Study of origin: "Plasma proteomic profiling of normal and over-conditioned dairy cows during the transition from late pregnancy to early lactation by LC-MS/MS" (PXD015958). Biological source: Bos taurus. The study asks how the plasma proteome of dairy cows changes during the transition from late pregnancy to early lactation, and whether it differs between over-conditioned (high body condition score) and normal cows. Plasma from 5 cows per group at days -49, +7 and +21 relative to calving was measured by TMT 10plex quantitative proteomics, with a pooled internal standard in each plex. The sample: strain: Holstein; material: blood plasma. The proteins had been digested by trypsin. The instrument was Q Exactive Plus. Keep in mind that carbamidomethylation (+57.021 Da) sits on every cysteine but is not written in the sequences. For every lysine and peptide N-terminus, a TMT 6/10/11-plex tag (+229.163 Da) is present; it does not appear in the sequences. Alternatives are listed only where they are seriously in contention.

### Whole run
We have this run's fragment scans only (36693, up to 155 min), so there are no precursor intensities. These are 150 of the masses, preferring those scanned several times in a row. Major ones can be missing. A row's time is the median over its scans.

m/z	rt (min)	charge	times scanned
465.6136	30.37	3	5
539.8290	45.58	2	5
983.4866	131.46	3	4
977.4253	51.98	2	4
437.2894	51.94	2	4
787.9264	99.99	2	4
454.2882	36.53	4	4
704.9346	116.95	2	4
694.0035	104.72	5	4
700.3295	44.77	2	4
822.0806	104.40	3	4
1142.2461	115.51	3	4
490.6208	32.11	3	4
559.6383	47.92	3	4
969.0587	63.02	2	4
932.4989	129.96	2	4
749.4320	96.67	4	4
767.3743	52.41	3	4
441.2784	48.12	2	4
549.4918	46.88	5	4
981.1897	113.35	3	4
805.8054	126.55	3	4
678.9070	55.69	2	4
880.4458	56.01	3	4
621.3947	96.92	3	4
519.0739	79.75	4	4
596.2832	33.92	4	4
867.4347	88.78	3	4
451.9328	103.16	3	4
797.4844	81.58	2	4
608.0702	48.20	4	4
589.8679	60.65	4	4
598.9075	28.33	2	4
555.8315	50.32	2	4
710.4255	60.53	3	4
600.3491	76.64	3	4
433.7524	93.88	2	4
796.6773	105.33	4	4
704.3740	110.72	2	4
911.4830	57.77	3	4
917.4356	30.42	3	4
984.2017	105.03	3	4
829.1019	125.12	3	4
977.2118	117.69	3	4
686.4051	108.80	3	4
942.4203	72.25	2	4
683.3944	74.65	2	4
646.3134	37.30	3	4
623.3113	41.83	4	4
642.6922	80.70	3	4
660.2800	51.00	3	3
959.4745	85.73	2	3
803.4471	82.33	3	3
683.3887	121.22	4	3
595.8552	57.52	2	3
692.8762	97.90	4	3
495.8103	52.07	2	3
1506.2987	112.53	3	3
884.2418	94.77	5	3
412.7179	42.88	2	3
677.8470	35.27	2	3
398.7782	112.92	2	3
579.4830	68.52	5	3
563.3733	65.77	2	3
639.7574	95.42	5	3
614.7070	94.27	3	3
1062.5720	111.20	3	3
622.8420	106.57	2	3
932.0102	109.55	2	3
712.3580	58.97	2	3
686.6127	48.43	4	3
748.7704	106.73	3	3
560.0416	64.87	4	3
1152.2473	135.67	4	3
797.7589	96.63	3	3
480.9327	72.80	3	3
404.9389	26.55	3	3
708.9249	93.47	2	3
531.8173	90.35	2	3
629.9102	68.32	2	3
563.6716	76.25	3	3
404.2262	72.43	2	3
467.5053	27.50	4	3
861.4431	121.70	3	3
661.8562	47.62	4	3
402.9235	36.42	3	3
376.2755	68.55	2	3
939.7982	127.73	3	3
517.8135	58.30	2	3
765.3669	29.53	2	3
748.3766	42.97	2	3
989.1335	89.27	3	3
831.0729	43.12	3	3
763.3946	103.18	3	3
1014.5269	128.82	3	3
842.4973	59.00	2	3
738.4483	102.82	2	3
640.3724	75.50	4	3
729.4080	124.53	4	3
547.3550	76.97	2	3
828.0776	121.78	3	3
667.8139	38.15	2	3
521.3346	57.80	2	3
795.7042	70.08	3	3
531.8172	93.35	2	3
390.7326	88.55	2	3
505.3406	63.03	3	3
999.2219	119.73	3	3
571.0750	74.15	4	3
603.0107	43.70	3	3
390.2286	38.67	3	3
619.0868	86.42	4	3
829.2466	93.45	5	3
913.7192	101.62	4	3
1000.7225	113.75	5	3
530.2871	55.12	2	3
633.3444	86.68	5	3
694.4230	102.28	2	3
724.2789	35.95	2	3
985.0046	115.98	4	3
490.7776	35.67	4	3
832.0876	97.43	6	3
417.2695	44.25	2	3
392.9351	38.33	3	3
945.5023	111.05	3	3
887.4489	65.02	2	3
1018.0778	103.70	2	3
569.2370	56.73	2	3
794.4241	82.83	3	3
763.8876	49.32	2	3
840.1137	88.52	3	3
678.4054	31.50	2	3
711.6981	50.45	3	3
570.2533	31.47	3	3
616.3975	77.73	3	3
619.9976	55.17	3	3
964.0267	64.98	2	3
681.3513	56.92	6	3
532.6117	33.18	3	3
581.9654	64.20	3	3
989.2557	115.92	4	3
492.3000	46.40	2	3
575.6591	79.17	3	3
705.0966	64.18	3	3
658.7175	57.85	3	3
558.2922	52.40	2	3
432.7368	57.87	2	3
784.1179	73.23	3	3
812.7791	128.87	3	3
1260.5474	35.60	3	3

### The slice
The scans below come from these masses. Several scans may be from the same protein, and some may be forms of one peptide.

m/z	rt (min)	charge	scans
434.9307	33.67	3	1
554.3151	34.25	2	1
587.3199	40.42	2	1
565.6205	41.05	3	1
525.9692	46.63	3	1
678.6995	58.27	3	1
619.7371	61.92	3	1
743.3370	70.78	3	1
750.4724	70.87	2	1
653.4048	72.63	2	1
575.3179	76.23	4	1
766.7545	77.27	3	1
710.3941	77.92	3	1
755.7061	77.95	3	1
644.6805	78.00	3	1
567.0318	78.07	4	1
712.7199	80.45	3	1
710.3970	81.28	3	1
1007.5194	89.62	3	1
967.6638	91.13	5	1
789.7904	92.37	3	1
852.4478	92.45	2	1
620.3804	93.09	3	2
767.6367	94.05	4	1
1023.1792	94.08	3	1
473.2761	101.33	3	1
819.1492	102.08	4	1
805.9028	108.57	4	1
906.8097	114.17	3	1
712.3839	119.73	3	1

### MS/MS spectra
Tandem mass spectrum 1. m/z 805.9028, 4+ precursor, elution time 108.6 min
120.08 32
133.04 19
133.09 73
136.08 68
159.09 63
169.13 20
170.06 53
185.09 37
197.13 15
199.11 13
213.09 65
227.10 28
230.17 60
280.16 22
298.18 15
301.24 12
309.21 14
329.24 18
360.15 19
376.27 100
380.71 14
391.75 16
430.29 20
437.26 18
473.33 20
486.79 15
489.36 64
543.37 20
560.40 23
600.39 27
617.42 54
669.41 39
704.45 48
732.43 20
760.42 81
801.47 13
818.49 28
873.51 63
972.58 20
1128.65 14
Fragment matches: {"y1": 376.27, "immonium Y": 136.08, "y2": 489.36, "immonium W": 159.09, "tag ion": 230.17, "immonium C(cam)": 133.04}
Call: TTVSTRSPQDQCWETYVGQEM[Oxidation]LK as its M+2 isotope (confidence 40%) or TTVSTRSPQDQCW[Oxidation]ETYVGQEMLK as its M+2 isotope (confidence 5%) or TTVSTRSP[Oxidation]QDQCWETYVGQEMLK as its M+2 isotope (confidence 5%) or another sequence or form (confidence 50%)
The site of the modification is ambiguous.
Source protein: Transmembrane channel-like protein (TMC3, F1MMU8), if the peptide is right

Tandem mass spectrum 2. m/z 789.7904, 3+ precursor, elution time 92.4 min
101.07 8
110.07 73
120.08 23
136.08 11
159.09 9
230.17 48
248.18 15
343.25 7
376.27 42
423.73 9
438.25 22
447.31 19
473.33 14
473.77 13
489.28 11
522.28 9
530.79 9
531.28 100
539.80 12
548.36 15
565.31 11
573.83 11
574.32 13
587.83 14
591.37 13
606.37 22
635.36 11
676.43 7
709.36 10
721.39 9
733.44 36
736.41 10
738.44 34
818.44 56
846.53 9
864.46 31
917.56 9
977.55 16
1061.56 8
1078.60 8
Fragment matches: {"tag ion": 230.17, "y1": 376.27, "y5": 733.44, "b5": 864.46, "y2": 447.31, "b6": 977.55, "y3": 548.36, "b3": 635.36, "immonium Y": 136.08, "b4": 736.41, "y6": 846.53, "y7": 917.56, "b2": 522.28, "b7": 1078.60, "immonium Q": 101.07}
Call: YELTQLTSVSVALGQTAK (confidence 99%)
Source protein: Ig-like domain-containing protein (A0ABI0P604)

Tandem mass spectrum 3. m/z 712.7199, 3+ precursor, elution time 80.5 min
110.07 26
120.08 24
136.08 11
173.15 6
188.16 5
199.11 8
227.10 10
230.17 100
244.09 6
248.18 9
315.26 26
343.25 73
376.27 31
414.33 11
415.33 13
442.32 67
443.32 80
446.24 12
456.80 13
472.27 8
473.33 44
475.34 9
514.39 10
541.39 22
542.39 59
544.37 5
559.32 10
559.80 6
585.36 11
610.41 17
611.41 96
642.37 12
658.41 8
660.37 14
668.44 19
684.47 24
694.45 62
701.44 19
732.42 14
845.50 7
Fragment matches: {"tag ion": 230.17, "y2": 473.33, "y1": 376.27, "immonium F": 120.08, "b4": 732.42, "b3": 585.36, "y4": 658.41, "b2": 472.27, "b5": 845.50, "y3": 544.37}
Call: QNLFLNEDQFNAPK (confidence 99%)
Source protein: Pantetheinase (VNN1, Q58CQ9)

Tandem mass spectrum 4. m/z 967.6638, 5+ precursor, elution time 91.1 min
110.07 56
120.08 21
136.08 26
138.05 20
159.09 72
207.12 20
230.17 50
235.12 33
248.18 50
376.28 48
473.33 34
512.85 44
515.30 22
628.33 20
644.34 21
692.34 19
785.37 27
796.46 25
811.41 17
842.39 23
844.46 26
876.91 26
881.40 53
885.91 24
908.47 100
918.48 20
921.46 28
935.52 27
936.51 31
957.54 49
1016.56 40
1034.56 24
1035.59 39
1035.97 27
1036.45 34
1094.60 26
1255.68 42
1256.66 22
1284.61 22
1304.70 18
Fragment matches: {"y7": 908.47, "immonium W": 159.09, "immonium H": 110.07, "tag ion": 230.17, "b7": 957.54, "y10": 1255.68, "internal-PH": 235.12, "y24+++": 921.46, "b12++": 785.37, "b16++": 1035.97, "b14-H2O++": 876.91, "b8": 1094.60, "b6": 844.46, "b14++": 885.91, "b13++": 842.39, "y22++": 1284.61, "b4": 644.34, "internal-PH-CO": 207.12, "y10++": 628.33, "b10++": 692.34, "y6": 811.41}
Call: LEGDSLIHCEADNSWNPPPPTCELN[Deamidated]GCLGLPHIPHALWER as its M+2 isotope (confidence 80%) or LEGDSLIHCEADNSWN[Deamidated]PPPPTCELNGCLGLPHIPHALWER as its M+2 isotope (confidence 5%) or another sequence or form (confidence 15%)
Source protein: C4b-binding protein alpha chain (C4BPA, Q28065)

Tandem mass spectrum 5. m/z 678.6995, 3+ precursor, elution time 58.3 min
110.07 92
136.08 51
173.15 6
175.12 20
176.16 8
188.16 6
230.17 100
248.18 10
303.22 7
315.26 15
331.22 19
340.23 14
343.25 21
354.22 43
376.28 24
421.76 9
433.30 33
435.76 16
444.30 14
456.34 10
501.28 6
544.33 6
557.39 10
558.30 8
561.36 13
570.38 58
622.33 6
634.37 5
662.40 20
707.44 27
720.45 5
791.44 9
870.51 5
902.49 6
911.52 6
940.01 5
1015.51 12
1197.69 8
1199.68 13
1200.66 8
Fragment matches: {"tag ion": 230.17, "immonium H": 110.07, "b3": 570.38, "immonium Y": 136.08, "b4++": 354.22, "y2": 433.30, "b4": 707.44, "y1": 376.28, "b1": 343.25, "y4": 662.40, "b5++": 435.76, "a1": 315.26, "y3": 561.36, "b2": 456.34, "y5": 791.44, "b7++": 558.30, "b6++": 501.28, "b8++": 622.33, "y3-NH3": 544.33, "b5": 870.51}
Call: LINHYMNQETQGK (confidence 99%)
Source protein: SERPINA10 protein (SERPINA10, A5PJ69)

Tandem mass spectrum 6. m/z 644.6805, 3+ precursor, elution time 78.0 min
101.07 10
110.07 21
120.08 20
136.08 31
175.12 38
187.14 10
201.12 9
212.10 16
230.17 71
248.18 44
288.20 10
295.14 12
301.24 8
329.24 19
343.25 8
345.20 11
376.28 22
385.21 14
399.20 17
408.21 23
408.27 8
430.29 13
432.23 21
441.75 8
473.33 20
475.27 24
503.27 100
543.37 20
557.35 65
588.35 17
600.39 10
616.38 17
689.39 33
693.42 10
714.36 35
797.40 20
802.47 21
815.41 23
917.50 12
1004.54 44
Fragment matches: {"b3": 503.27, "tag ion": 230.17, "y9": 1004.54, "y1": 175.12, "b5": 714.36, "y6": 689.39, "a3": 475.27, "b6": 815.41, "y7": 802.47, "b2": 432.23, "b6-H2O": 797.40, "y5": 588.35, "internal-PN": 212.10, "y8": 917.50, "b1": 345.20, "y2": 288.20, "immonium Q": 101.07, "internal-LS": 201.12}
Call: DSAPNTLSDLTTQALR (confidence 99%)
Source protein: Pantetheinase (VNN1, Q58CQ9)

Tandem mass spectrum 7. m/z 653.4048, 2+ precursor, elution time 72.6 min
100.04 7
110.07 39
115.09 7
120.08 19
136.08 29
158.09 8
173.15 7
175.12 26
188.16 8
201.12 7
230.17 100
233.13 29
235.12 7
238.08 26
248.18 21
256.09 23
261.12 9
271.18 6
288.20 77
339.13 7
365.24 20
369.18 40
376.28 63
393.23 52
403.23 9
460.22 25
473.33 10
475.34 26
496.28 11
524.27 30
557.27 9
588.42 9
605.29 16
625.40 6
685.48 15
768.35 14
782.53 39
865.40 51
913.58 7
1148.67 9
Fragment matches: {"tag ion": 230.17, "y1": 376.28, "b1": 393.23, "y5": 782.53, "b2": 524.27, "immonium Y": 136.08, "y2": 475.34, "a1": 365.24, "y4": 685.48, "a2": 496.28, "y3": 588.42, "y6": 913.58}
Call: YMPPIVK (confidence 99%)
Source protein: SERPINA10 protein (SERPINA10, A5PJ69)

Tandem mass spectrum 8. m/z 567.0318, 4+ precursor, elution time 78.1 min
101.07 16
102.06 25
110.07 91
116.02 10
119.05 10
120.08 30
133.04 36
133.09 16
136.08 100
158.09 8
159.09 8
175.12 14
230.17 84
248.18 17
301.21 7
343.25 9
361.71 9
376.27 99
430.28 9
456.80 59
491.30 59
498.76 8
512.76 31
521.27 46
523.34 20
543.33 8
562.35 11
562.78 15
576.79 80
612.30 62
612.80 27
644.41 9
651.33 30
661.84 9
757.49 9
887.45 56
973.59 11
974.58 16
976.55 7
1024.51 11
Fragment matches: {"immonium Y": 136.08, "y1": 376.27, "immonium H": 110.07, "tag ion": 230.17, "b7++": 576.79, "b8++": 612.30, "y2": 491.30, "b5": 887.45, "immonium C(cam)": 133.04, "b6++": 512.76, "y3": 651.33, "immonium F": 120.08, "immonium E": 102.06, "immonium Q": 101.07, "b6": 1024.51, "b9++": 661.84}
Call: FFTFDHQAVYECDK (confidence 99%)
Source protein: C4b-binding protein alpha chain (C4BPA, Q28065)

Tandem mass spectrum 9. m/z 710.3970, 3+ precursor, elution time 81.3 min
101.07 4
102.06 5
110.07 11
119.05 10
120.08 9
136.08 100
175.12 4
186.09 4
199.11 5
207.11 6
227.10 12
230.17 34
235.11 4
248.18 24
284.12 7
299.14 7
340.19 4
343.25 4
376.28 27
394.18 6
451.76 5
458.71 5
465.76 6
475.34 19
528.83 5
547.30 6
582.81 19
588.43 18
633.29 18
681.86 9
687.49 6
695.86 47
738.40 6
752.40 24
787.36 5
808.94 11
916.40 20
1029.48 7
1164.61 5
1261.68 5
Fragment matches: {"tag ion": 230.17, "y1": 376.28, "b6": 916.40, "y2": 475.34, "b3": 633.29, "y3": 588.43, "internal-PGE": 284.12, "b7": 1029.48, "y4": 687.49, "b5": 787.36, "immonium E": 102.06, "immonium Q": 101.07}
Call: CENPGELLN[Deamidated]GQVIVK (confidence 65%) or CENPGELLNGQVIVK as its M+1 isotope (confidence 20%) or another sequence or form (confidence 15%)
Deamidation and a 13C precursor both add about 1 Da.
Source protein: C4b-binding protein alpha chain (C4BPA, Q28065)

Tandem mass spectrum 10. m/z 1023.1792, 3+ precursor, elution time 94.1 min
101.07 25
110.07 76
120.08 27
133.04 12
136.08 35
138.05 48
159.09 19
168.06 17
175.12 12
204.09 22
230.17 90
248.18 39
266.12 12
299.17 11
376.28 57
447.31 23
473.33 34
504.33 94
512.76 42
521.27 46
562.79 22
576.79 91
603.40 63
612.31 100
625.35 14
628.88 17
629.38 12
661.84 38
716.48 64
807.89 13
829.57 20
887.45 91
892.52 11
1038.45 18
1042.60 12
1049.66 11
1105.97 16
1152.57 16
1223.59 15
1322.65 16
Fragment matches: {"b8++": 612.31, "y3": 504.33, "b7++": 576.79, "b5": 887.45, "tag ion": 230.17, "immonium H": 110.07, "y5": 716.48, "y4": 603.40, "y1": 376.28, "b6++": 512.76, "b9++": 661.84, "immonium Y": 136.08, "immonium F": 120.08, "immonium Q": 101.07, "y2": 447.31, "y6": 829.57, "b15++": 1038.45, "b7": 1152.57, "b9": 1322.65, "b8": 1223.59, "b3": 625.35, "b11++": 807.89, "immonium C(cam)": 133.04, "internal-HQ": 266.12, "internal-QAV": 299.17, "y8": 1049.66}
Call: FFTFDHQAVYECDEGYILVGAK (confidence 99%)
Source protein: a variant or close relative of C4b-binding protein alpha chain (C4BPA, Q28065)

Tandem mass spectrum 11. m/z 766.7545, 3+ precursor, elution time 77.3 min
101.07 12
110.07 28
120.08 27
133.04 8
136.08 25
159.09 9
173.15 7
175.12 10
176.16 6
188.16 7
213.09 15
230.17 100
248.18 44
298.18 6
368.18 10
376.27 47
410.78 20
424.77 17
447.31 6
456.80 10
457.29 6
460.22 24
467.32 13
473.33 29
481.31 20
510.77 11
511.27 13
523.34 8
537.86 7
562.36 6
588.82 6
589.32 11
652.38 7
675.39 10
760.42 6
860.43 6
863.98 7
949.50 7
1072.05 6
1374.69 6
Fragment matches: {"tag ion": 230.17, "y1": 376.27, "immonium F": 120.08, "b4++": 481.31, "b3++": 424.77, "b7++": 675.39, "immonium W": 159.09, "immonium C(cam)": 133.04, "y6": 949.50, "b5++": 537.86, "b11-NH3++": 860.43, "y2": 562.36}
Call: KNFLICDGTDNWK (confidence 99%)
Source protein: C4b-binding protein alpha chain (C4BPA, Q28065)

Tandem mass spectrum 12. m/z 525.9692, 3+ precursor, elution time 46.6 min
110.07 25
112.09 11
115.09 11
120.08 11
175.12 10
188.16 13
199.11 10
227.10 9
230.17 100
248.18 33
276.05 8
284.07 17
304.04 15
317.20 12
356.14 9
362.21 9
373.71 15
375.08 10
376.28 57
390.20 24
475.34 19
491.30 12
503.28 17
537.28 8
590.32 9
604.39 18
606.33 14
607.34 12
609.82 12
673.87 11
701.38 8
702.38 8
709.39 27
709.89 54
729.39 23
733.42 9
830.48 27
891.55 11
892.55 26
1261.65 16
Fragment matches: {"tag ion": 230.17, "y1": 376.28, "y5": 830.48, "b1": 390.20, "b4-NH3": 729.39, "y2": 475.34, "y3": 604.39, "b2": 503.28, "b4++": 373.71, "immonium R-NH3": 112.09, "internal-PEE": 356.14, "b3": 590.32, "a1": 362.21}
Call: CLSRPEEVK (confidence 99%)
Source protein: C4b-binding protein alpha chain (C4BPA, Q28065)

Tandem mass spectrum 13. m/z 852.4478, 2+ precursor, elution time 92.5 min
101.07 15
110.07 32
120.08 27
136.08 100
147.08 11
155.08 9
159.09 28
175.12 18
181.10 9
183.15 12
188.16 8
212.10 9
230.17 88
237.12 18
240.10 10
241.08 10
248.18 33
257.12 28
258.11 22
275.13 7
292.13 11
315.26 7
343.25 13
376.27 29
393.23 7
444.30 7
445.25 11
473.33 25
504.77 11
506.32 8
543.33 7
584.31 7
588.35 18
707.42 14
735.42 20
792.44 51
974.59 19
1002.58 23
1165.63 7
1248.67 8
Fragment matches: {"immonium Y": 136.08, "tag ion": 230.17, "b6": 792.44, "y2-H2O": 257.12, "immonium F": 120.08, "b8": 1002.58, "y2-NH3": 258.11, "b5": 735.42, "a8": 974.59, "b4": 588.35, "immonium Q": 101.07, "a5": 707.42, "b1": 343.25, "y1": 147.08, "internal-YQ": 292.13, "internal-GP": 155.08, "b10-H2O": 1248.67, "a1": 315.26, "b2": 444.30, "y2": 275.13}
Call: ITSGFGPIYTYQQ (confidence 99%)
Source protein: C4b-binding protein alpha chain (C4BPA, Q28065)

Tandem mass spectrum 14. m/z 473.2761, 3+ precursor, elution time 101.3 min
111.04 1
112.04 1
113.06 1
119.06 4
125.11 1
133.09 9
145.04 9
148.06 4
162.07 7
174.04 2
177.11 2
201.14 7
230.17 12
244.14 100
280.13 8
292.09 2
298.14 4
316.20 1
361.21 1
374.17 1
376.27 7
Fragment matches: {"tag ion": 230.17, "y1": 376.27}
Call: EQEVSAAPK as its M+1 isotope (confidence 40%) or another sequence or form (confidence 60%)
Source protein: Pericentrin (PCNT, E1BKZ0), if the peptide is right

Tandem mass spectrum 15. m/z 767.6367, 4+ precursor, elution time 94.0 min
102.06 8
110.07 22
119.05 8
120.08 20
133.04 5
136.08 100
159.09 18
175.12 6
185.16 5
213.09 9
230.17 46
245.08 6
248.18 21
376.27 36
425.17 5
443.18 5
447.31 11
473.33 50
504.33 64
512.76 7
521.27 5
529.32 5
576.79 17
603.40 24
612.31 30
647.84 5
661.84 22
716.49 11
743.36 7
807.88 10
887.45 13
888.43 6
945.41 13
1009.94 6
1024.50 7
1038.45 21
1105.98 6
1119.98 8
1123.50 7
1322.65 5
The same neutral mass as scan 10, in a different charge state and at about the same time. Recurring here: that scan's b9++, b11++, b15++, y1, y2, y3, y4 and y5.
Fragment matches: {"immonium Y": 136.08, "y3": 504.33, "tag ion": 230.17, "y1": 376.27, "b8++": 612.31, "y4": 603.40, "immonium H": 110.07, "b9++": 661.84, "b15++": 1038.45, "immonium F": 120.08, "b7++": 576.79, "b5": 887.45, "b13++": 945.41, "y5": 716.49, "y2": 447.31, "b11++": 807.88, "immonium E": 102.06, "b16++": 1119.98, "b6++": 512.76, "b10++": 743.36, "b6": 1024.50, "internal-DE": 245.08, "b14++": 1009.94, "b9": 1322.65, "immonium C(cam)": 133.04}
Call: FFTFDHQAVYECDEGYILVGAK (confidence 99%)
Source protein: a variant or close relative of C4b-binding protein alpha chain (C4BPA, Q28065)

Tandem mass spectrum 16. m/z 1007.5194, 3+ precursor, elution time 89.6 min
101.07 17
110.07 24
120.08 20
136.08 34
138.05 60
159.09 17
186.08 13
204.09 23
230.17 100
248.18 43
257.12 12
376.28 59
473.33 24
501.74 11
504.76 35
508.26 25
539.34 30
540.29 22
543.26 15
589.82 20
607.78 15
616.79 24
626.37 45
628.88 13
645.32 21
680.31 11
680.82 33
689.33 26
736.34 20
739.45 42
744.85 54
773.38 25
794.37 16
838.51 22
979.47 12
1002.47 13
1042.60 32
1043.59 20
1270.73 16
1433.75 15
Fragment matches: {"tag ion": 230.17, "y1": 376.28, "b10++": 744.85, "y3": 626.37, "y4": 739.45, "immonium Y": 136.08, "b9++": 680.82, "y7": 1042.60, "y2": 539.34, "b4": 773.38, "b2": 508.26, "b8++": 616.79, "immonium H": 110.07, "y5": 838.51, "b3": 645.32, "b10-NH3++": 736.34, "immonium F": 120.08, "immonium Q": 101.07, "b11++": 794.37, "y9": 1270.73, "b8-H2O++": 607.78, "b7-H2O++": 543.26, "y10": 1433.75, "b6": 1002.47, "internal-QQ": 257.12, "b6++": 501.74}
Call: YDHQTQTEQQVYDIGFVLSYK (confidence 99%)
Source protein: C4b-binding protein alpha chain (C4BPA, Q28065)

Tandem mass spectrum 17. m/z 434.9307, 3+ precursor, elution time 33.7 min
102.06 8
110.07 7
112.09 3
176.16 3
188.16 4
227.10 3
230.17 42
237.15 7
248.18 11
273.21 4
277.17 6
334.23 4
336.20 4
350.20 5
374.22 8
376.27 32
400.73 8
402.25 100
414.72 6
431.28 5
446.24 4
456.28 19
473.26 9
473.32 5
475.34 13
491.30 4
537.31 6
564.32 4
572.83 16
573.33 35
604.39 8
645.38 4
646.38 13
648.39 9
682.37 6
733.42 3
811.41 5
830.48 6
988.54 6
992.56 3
Against scan 12, this peptide measures about 273.12 Da lighter. The peaks in common include that scan's y1, y2, y3 and y5. Moved by the same mass, divided by the ion's charge: scan 12's b4++ to 237.15 (b2++ here).
Fragment matches: {"tag ion": 230.17, "y1": 376.27, "b2-NH3": 456.28, "y2": 475.34, "y3": 604.39, "immonium E": 102.06, "b2++": 237.15, "b5++": 414.72, "y5": 830.48, "b4-NH3": 682.37, "b3-NH3++": 277.17, "b5-NH3": 811.41, "b4++": 350.20, "immonium R-NH3": 112.09}
Call: SRPEEVK (confidence 99%)
Source protein: C4b-binding protein alpha chain (C4BPA, Q28065)

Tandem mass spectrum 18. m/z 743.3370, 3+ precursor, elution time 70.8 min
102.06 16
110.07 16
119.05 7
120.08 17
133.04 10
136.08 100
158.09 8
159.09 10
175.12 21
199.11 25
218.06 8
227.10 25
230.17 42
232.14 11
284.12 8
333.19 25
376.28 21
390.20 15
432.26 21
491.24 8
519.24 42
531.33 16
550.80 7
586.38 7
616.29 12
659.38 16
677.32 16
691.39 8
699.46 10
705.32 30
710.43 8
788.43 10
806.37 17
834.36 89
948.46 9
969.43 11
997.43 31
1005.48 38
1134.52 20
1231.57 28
Fragment matches: {"immonium Y": 136.08, "b4": 834.36, "tag ion": 230.17, "b2": 519.24, "y9": 1005.48, "b5": 997.43, "b3": 705.32, "y11": 1231.57, "internal-PE-CO": 199.11, "y3": 333.19, "internal-PE": 227.10, "y4": 432.26, "y1": 175.12, "y10": 1134.52, "a4": 806.37, "y6": 659.38, "immonium E": 102.06, "a3": 677.32, "y5": 531.33, "b1": 390.20, "y11++": 616.29, "a5": 969.43, "y2": 232.14, "immonium C(cam)": 133.04, "immonium W": 159.09, "y7": 788.43, "y8": 948.46, "internal-PEG": 284.12, "y1-NH3": 158.09, "internal-GC": 218.06}
Call: CEWEYPEGCEQVVTGR (confidence 99%)
Source protein: C4b-binding protein alpha chain (C4BPA, Q28065)

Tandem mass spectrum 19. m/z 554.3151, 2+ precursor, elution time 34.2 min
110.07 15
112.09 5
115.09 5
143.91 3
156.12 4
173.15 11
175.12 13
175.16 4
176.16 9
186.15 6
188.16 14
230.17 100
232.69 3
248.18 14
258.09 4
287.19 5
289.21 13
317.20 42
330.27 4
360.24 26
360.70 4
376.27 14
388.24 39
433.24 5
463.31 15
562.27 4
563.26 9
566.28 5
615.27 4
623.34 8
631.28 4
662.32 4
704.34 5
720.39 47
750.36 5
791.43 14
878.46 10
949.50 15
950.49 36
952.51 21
Fragment matches: {"tag ion": 230.17, "b5": 720.39, "b1": 317.20, "b2": 388.24, "a2": 360.24, "y7": 791.43, "a1": 289.21, "y1": 175.12, "immonium R-NH3": 112.09, "y6++": 360.70}
Call: SAGQFGRR (confidence 90%)
Source protein: Transmembrane channel-like protein (TMC3, F1MMU8)

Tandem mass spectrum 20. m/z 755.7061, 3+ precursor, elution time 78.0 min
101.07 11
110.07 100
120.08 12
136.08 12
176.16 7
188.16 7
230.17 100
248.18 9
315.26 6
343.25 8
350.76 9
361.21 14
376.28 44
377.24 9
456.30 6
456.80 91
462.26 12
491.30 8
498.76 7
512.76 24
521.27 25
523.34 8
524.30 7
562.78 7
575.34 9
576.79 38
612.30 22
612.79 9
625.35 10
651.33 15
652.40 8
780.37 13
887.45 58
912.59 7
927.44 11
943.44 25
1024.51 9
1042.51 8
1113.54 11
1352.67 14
The same neutral mass as scan 8, in a different charge state and at about the same time. Recurring here: that scan's b5, b6, b6++, b7++, b8++, y1, y2 and y3.
Fragment matches: {"tag ion": 230.17, "immonium H": 110.07, "b5": 887.45, "y1": 376.28, "b7++": 576.79, "y5": 943.44, "b6++": 512.76, "b8++": 612.30, "y3": 651.33, "y4": 780.37, "immonium F": 120.08, "immonium Y": 136.08, "immonium Q": 101.07, "y7": 1113.54, "b3": 625.35, "y8-NH3++": 612.79, "b1": 377.24, "b6": 1024.51, "y6": 1042.51, "y2": 491.30}
Call: FFTFDHQAVYECDK (confidence 99%)
Source protein: C4b-binding protein alpha chain (C4BPA, Q28065)

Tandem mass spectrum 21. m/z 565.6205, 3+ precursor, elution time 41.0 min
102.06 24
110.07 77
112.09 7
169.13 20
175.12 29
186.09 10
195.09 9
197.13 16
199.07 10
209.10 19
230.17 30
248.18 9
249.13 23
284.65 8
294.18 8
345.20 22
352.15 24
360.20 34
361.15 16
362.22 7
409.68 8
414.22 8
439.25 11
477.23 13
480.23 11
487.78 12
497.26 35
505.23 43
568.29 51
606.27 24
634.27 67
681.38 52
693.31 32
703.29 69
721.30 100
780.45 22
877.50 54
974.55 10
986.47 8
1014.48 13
Fragment matches: {"b4": 721.30, "immonium H": 110.07, "b4-H2O": 703.29, "b3": 634.27, "y8": 877.50, "y6": 681.38, "y5": 568.29, "b2": 505.23, "y4": 497.26, "y3": 360.20, "a4": 693.31, "tag ion": 230.17, "y1": 175.12, "immonium E": 102.06, "a3": 606.27, "y4++": 249.13, "y7": 780.45, "b1": 345.20, "internal-PV-CO": 169.13, "internal-AH": 209.10, "internal-PV": 197.13, "b7": 1014.48, "a2": 477.23, "y9++": 487.78, "y8++": 439.25, "y4-NH3": 480.23, "internal-GQ": 186.09, "y9": 974.55, "internal-HG": 195.09, "internal-PPV": 294.18, "y5++": 284.65, "a7": 986.47, "immonium R-NH3": 112.09}
Call: DCESPPVIAHGQR (confidence 99%)
Source protein: a variant or close relative of C4b-binding protein alpha chain (C4BPA, Q28065)

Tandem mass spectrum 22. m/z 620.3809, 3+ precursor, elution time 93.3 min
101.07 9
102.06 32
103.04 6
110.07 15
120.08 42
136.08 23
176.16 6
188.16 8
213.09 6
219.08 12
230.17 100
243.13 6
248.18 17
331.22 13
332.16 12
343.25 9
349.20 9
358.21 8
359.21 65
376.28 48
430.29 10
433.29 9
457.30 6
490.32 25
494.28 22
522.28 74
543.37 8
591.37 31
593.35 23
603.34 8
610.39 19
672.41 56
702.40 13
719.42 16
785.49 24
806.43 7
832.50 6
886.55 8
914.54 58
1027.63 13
Fragment matches: {"tag ion": 230.17, "b6": 914.54, "b4": 672.41, "y1": 376.28, "immonium E": 102.06, "y3": 591.37, "y2": 490.32, "b5": 785.49, "y4": 719.42, "b7": 1027.63, "y4-NH3": 702.40, "b2": 430.29, "b1": 343.25, "immonium Q": 101.07, "a6": 886.55, "b3": 543.37}
Call: LSLEIEILQTNK (confidence 99%)
Source protein: C4b-binding protein alpha chain (C4BPA, Q28065)

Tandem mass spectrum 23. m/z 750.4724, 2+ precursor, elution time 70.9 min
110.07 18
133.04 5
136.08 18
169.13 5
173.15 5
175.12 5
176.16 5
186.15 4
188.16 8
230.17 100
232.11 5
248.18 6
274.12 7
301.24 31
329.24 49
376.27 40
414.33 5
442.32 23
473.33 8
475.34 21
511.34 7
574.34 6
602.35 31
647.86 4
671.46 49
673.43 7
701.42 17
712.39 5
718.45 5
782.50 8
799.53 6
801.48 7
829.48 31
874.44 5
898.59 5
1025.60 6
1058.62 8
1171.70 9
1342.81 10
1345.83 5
Fragment matches: {"tag ion": 230.17, "y4": 671.46, "b1": 329.24, "y1": 376.27, "a1": 301.24, "b5": 829.48, "b3": 602.35, "b2": 442.32, "y2": 475.34, "b4": 701.42, "y8": 1171.70, "y7": 1058.62, "y5-NH3": 782.50, "internal-IC": 274.12, "a4": 673.43, "a5": 801.48, "y5": 799.53, "b7": 1025.60, "a2": 414.33, "y6": 898.59, "immonium C(cam)": 133.04}
Call: VICVQPVVK (confidence 99%)
Source protein: C4b-binding protein alpha chain (C4BPA, Q28065)

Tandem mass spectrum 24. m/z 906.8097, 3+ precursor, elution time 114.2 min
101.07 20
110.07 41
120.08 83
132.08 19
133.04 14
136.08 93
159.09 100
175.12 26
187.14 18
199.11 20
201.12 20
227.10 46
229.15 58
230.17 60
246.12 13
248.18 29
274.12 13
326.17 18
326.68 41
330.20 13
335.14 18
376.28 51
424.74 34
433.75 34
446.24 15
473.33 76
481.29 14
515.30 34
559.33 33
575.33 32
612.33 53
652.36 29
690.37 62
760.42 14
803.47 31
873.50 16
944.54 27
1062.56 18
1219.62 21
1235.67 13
Fragment matches: {"immonium W": 159.09, "immonium Y": 136.08, "y5": 690.37, "tag ion": 230.17, "b9++": 612.33, "immonium H": 110.07, "b4++": 326.68, "b6-H2O++": 424.74, "b3": 515.30, "b6++": 433.75, "y4": 575.33, "b4": 652.36, "y1": 175.12, "y10": 1219.62, "b7-H2O++": 481.29}
Call: IGDHLTLEDYLTTDLVDTWLR (confidence 90%)
Source protein: SERPINA10 protein (SERPINA10, A5PJ69)

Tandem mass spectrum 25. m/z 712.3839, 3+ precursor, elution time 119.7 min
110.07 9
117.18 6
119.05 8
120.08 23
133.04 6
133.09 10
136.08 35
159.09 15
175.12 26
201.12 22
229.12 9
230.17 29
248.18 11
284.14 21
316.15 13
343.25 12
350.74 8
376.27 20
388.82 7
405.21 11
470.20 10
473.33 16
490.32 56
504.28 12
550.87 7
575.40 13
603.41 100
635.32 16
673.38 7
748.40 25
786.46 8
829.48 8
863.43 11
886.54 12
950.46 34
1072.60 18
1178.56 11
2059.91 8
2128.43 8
Fragment matches: {"b3": 603.41, "b2": 490.32, "y8": 950.46, "tag ion": 230.17, "y1": 175.12, "y6": 748.40, "immonium F": 120.08, "internal-LS": 201.12, "internal-PW": 284.14, "b7": 1072.60, "y5": 635.32, "immonium W": 159.09, "internal-DLS": 316.15, "a3": 575.40, "y4": 504.28, "b5": 886.54, "b1": 343.25, "y10": 1178.56, "y7": 863.43, "y3": 405.21, "internal-PWAD": 470.20, "internal-DL": 229.12}
Call: IFLPWADLSDLMVTER (confidence 99%)
Source protein: SERPINA10 protein (SERPINA10, A5PJ69)

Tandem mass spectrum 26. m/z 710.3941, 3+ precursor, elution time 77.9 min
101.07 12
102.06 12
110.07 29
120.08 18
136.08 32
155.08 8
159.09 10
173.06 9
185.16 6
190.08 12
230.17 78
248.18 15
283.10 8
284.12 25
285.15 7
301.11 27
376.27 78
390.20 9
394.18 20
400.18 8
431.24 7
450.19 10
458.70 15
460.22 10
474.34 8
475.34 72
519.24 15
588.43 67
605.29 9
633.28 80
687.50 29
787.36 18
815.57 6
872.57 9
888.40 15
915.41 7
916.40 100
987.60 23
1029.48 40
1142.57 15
Fragment matches: {"b6": 916.40, "b3": 633.28, "y1": 376.27, "tag ion": 230.17, "y2": 475.34, "y3": 588.43, "b7": 1029.48, "y4": 687.50, "internal-N[Deamidated]GQ": 301.11, "internal-PGE": 284.12, "y7": 987.60, "b5": 787.36, "b2": 519.24, "b8": 1142.57, "a6": 888.40, "immonium E": 102.06, "immonium Q": 101.07, "internal-N[Deamidated]G": 173.06, "b1": 390.20, "a3": 605.29, "y6": 872.57, "internal-PG": 155.08, "internal-N[Deamidated]GQV": 400.18, "internal-GQV": 285.15}
Call: CENPGELLN[Deamidated]GQVIVK (confidence 99%)
Source protein: C4b-binding protein alpha chain (C4BPA, Q28065)

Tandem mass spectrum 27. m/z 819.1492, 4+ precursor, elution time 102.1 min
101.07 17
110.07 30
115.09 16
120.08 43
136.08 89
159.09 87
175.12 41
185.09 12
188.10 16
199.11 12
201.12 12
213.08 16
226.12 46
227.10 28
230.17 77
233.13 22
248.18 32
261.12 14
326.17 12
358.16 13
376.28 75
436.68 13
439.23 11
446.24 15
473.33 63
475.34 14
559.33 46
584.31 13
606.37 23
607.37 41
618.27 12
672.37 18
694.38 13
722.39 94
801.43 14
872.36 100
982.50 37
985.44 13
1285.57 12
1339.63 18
Fragment matches: {"y7": 872.36, "b4": 722.39, "immonium Y": 136.08, "immonium W": 159.09, "tag ion": 230.17, "internal-PQ": 226.12, "b3": 559.33, "y1": 175.12, "b6": 982.50, "internal-YP-CO": 233.13, "immonium Q": 101.07, "internal-PD": 213.08, "b2": 446.24, "b5-H2O": 801.43, "internal-YP": 261.12, "y7++": 436.68, "internal-LED": 358.16, "y8": 985.44, "internal-DIP": 326.17, "internal-SI": 201.12, "internal-PD-CO": 185.09, "y10": 1285.57, "internal-PYLED": 618.27, "internal-PQVN": 439.23}
Call: ESIYPYLEDIPDPQVNWIPCNNPDR (confidence 90%)
Source protein: Pantetheinase (VNN1, Q58CQ9)

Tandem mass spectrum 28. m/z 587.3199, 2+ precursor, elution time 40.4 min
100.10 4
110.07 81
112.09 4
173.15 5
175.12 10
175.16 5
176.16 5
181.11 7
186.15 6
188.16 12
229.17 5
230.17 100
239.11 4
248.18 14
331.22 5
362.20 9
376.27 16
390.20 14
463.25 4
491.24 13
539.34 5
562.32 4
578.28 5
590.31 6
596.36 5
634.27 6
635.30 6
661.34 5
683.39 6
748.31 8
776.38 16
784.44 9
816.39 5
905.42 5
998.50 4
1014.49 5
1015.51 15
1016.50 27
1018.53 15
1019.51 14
Fragment matches: -
Call: no peptide assigned

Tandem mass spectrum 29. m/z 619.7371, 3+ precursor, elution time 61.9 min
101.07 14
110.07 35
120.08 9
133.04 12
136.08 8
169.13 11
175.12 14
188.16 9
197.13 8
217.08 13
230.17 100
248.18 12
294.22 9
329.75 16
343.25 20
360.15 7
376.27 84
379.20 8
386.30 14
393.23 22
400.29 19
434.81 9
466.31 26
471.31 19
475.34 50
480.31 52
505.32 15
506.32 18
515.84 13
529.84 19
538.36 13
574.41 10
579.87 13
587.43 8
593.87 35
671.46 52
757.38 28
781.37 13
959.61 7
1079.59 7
Compared with scan 23, the neutral mass is about 357.26 Da heavier. Shared peaks include scan 23's y1, y2 and y4. Shifted by that mass: that scan's b3 to 959.61 (b4 here).
Fragment matches: {"tag ion": 230.17, "y1": 376.27, "b4++": 480.31, "y4": 671.46, "y2": 475.34, "b6++": 593.87, "b3++": 400.29, "b5++": 529.84, "immonium Q": 101.07, "immonium C(cam)": 133.04, "internal-PV-CO": 169.13, "y3": 574.41, "b1++": 294.22, "internal-PV": 197.13, "b1": 587.43, "b4": 959.61}
Call: KVICVQPVVK (confidence 99%)
Source protein: C4b-binding protein alpha chain (C4BPA, Q28065)

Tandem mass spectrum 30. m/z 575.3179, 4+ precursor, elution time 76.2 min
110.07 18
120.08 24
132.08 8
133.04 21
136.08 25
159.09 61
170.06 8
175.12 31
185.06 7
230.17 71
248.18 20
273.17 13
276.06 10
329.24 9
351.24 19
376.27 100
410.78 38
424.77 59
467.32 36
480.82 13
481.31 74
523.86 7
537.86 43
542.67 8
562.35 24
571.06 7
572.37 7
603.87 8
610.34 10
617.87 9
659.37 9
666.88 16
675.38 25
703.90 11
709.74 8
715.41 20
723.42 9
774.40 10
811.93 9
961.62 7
The same neutral mass as scan 11, at another charge. Shared peaks include that scan's b3++, b4++, b5++, b7++, y1 and y2.
Fragment matches: {"y1": 376.27, "b4++": 481.31, "tag ion": 230.17, "immonium W": 159.09, "b3++": 424.77, "b5++": 537.86, "b7++": 675.38, "immonium F": 120.08, "y2": 562.35, "immonium C(cam)": 133.04, "b2++": 351.24, "y2-NH3++": 273.17, "b8++": 703.90, "internal-CD": 276.06, "y4-NH3": 774.40, "b6++": 617.87, "b10++": 811.93, "y3-NH3": 659.37, "parent-NH3++++": 571.06, "b4": 961.62}
Call: KNFLICDGTDNWK (confidence 99%)
Source protein: C4b-binding protein alpha chain (C4BPA, Q28065)

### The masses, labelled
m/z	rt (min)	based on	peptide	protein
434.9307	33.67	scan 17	SRPEEVK	C4BPA
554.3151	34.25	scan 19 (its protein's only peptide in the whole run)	SAGQFGRR	TMC3 (rests on one peptide)
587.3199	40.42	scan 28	unknown	-
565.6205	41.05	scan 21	DCESPPVIAHGQR	a variant or close relative of C4BPA
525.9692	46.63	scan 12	CLSRPEEVK	C4BPA
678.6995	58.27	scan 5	LINHYMNQETQGK	SERPINA10
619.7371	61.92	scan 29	KVICVQPVVK	C4BPA
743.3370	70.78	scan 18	CEWEYPEGCEQVVTGR	C4BPA
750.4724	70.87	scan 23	VICVQPVVK	C4BPA
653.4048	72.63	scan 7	YMPPIVK	SERPINA10
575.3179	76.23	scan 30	KNFLICDGTDNWK	C4BPA
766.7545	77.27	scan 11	KNFLICDGTDNWK	C4BPA
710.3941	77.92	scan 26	CENPGELLN[Deamidated]GQVIVK	C4BPA
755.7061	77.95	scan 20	FFTFDHQAVYECDK	C4BPA
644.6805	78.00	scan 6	DSAPNTLSDLTTQALR	VNN1
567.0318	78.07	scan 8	FFTFDHQAVYECDK	C4BPA
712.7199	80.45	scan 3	QNLFLNEDQFNAPK	VNN1
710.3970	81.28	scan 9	CENPGELLN[Deamidated]GQVIVK (uncertain)	C4BPA
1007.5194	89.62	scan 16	YDHQTQTEQQVYDIGFVLSYK	C4BPA
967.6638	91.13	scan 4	LEGDSLIHCEADNSWNPPPPTCELN[Deamidated]GCLGLPHIPHALWER as its M+2 isotope (uncertain)	C4BPA
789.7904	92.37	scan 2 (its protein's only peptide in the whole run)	YELTQLTSVSVALGQTAK	Ig-like domain-containing protein (A0ABI0P604) (rests on one peptide)
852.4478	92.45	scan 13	ITSGFGPIYTYQQ	C4BPA
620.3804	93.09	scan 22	LSLEIEILQTNK	C4BPA
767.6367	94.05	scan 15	FFTFDHQAVYECDEGYILVGAK	a variant or close relative of C4BPA
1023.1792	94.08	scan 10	FFTFDHQAVYECDEGYILVGAK	a variant or close relative of C4BPA
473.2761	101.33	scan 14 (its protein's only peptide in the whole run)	EQEVSAAPK as its M+1 isotope (only a guess)	PCNT, if the peptide is right (rests on one peptide)
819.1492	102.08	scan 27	ESIYPYLEDIPDPQVNWIPCNNPDR	VNN1
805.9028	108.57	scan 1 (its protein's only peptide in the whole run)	TTVSTRSPQDQCWETYVGQEM[Oxidation]LK as its M+2 isotope (only a guess)	TMC3, if the peptide is right (rests on one peptide)
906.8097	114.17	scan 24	IGDHLTLEDYLTTDLVDTWLR	SERPINA10
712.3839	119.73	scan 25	IFLPWADLSDLMVTER	SERPINA10

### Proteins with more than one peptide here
- Scans 3, 6 and 27: 3 peptides of Pantetheinase (VNN1, Q58CQ9). These scans cover residues 91-115, 180-193 and 484-499 of its 510 residues.
- Scans 4, 8, 9, 10, 11, 12, 13, 15, 16, 17, 18, 20, 21, 22, 23, 26, 29 and 30: 14 peptides of C4b-binding protein alpha chain (C4BPA, Q28065) or of its close relatives.
- Scans 5, 7, 24 and 25: 4 peptides of SERPINA10 protein (SERPINA10, A5PJ69). These scans cover residues 212-224, 314-334, 368-383 and 417-423 of its 452 residues.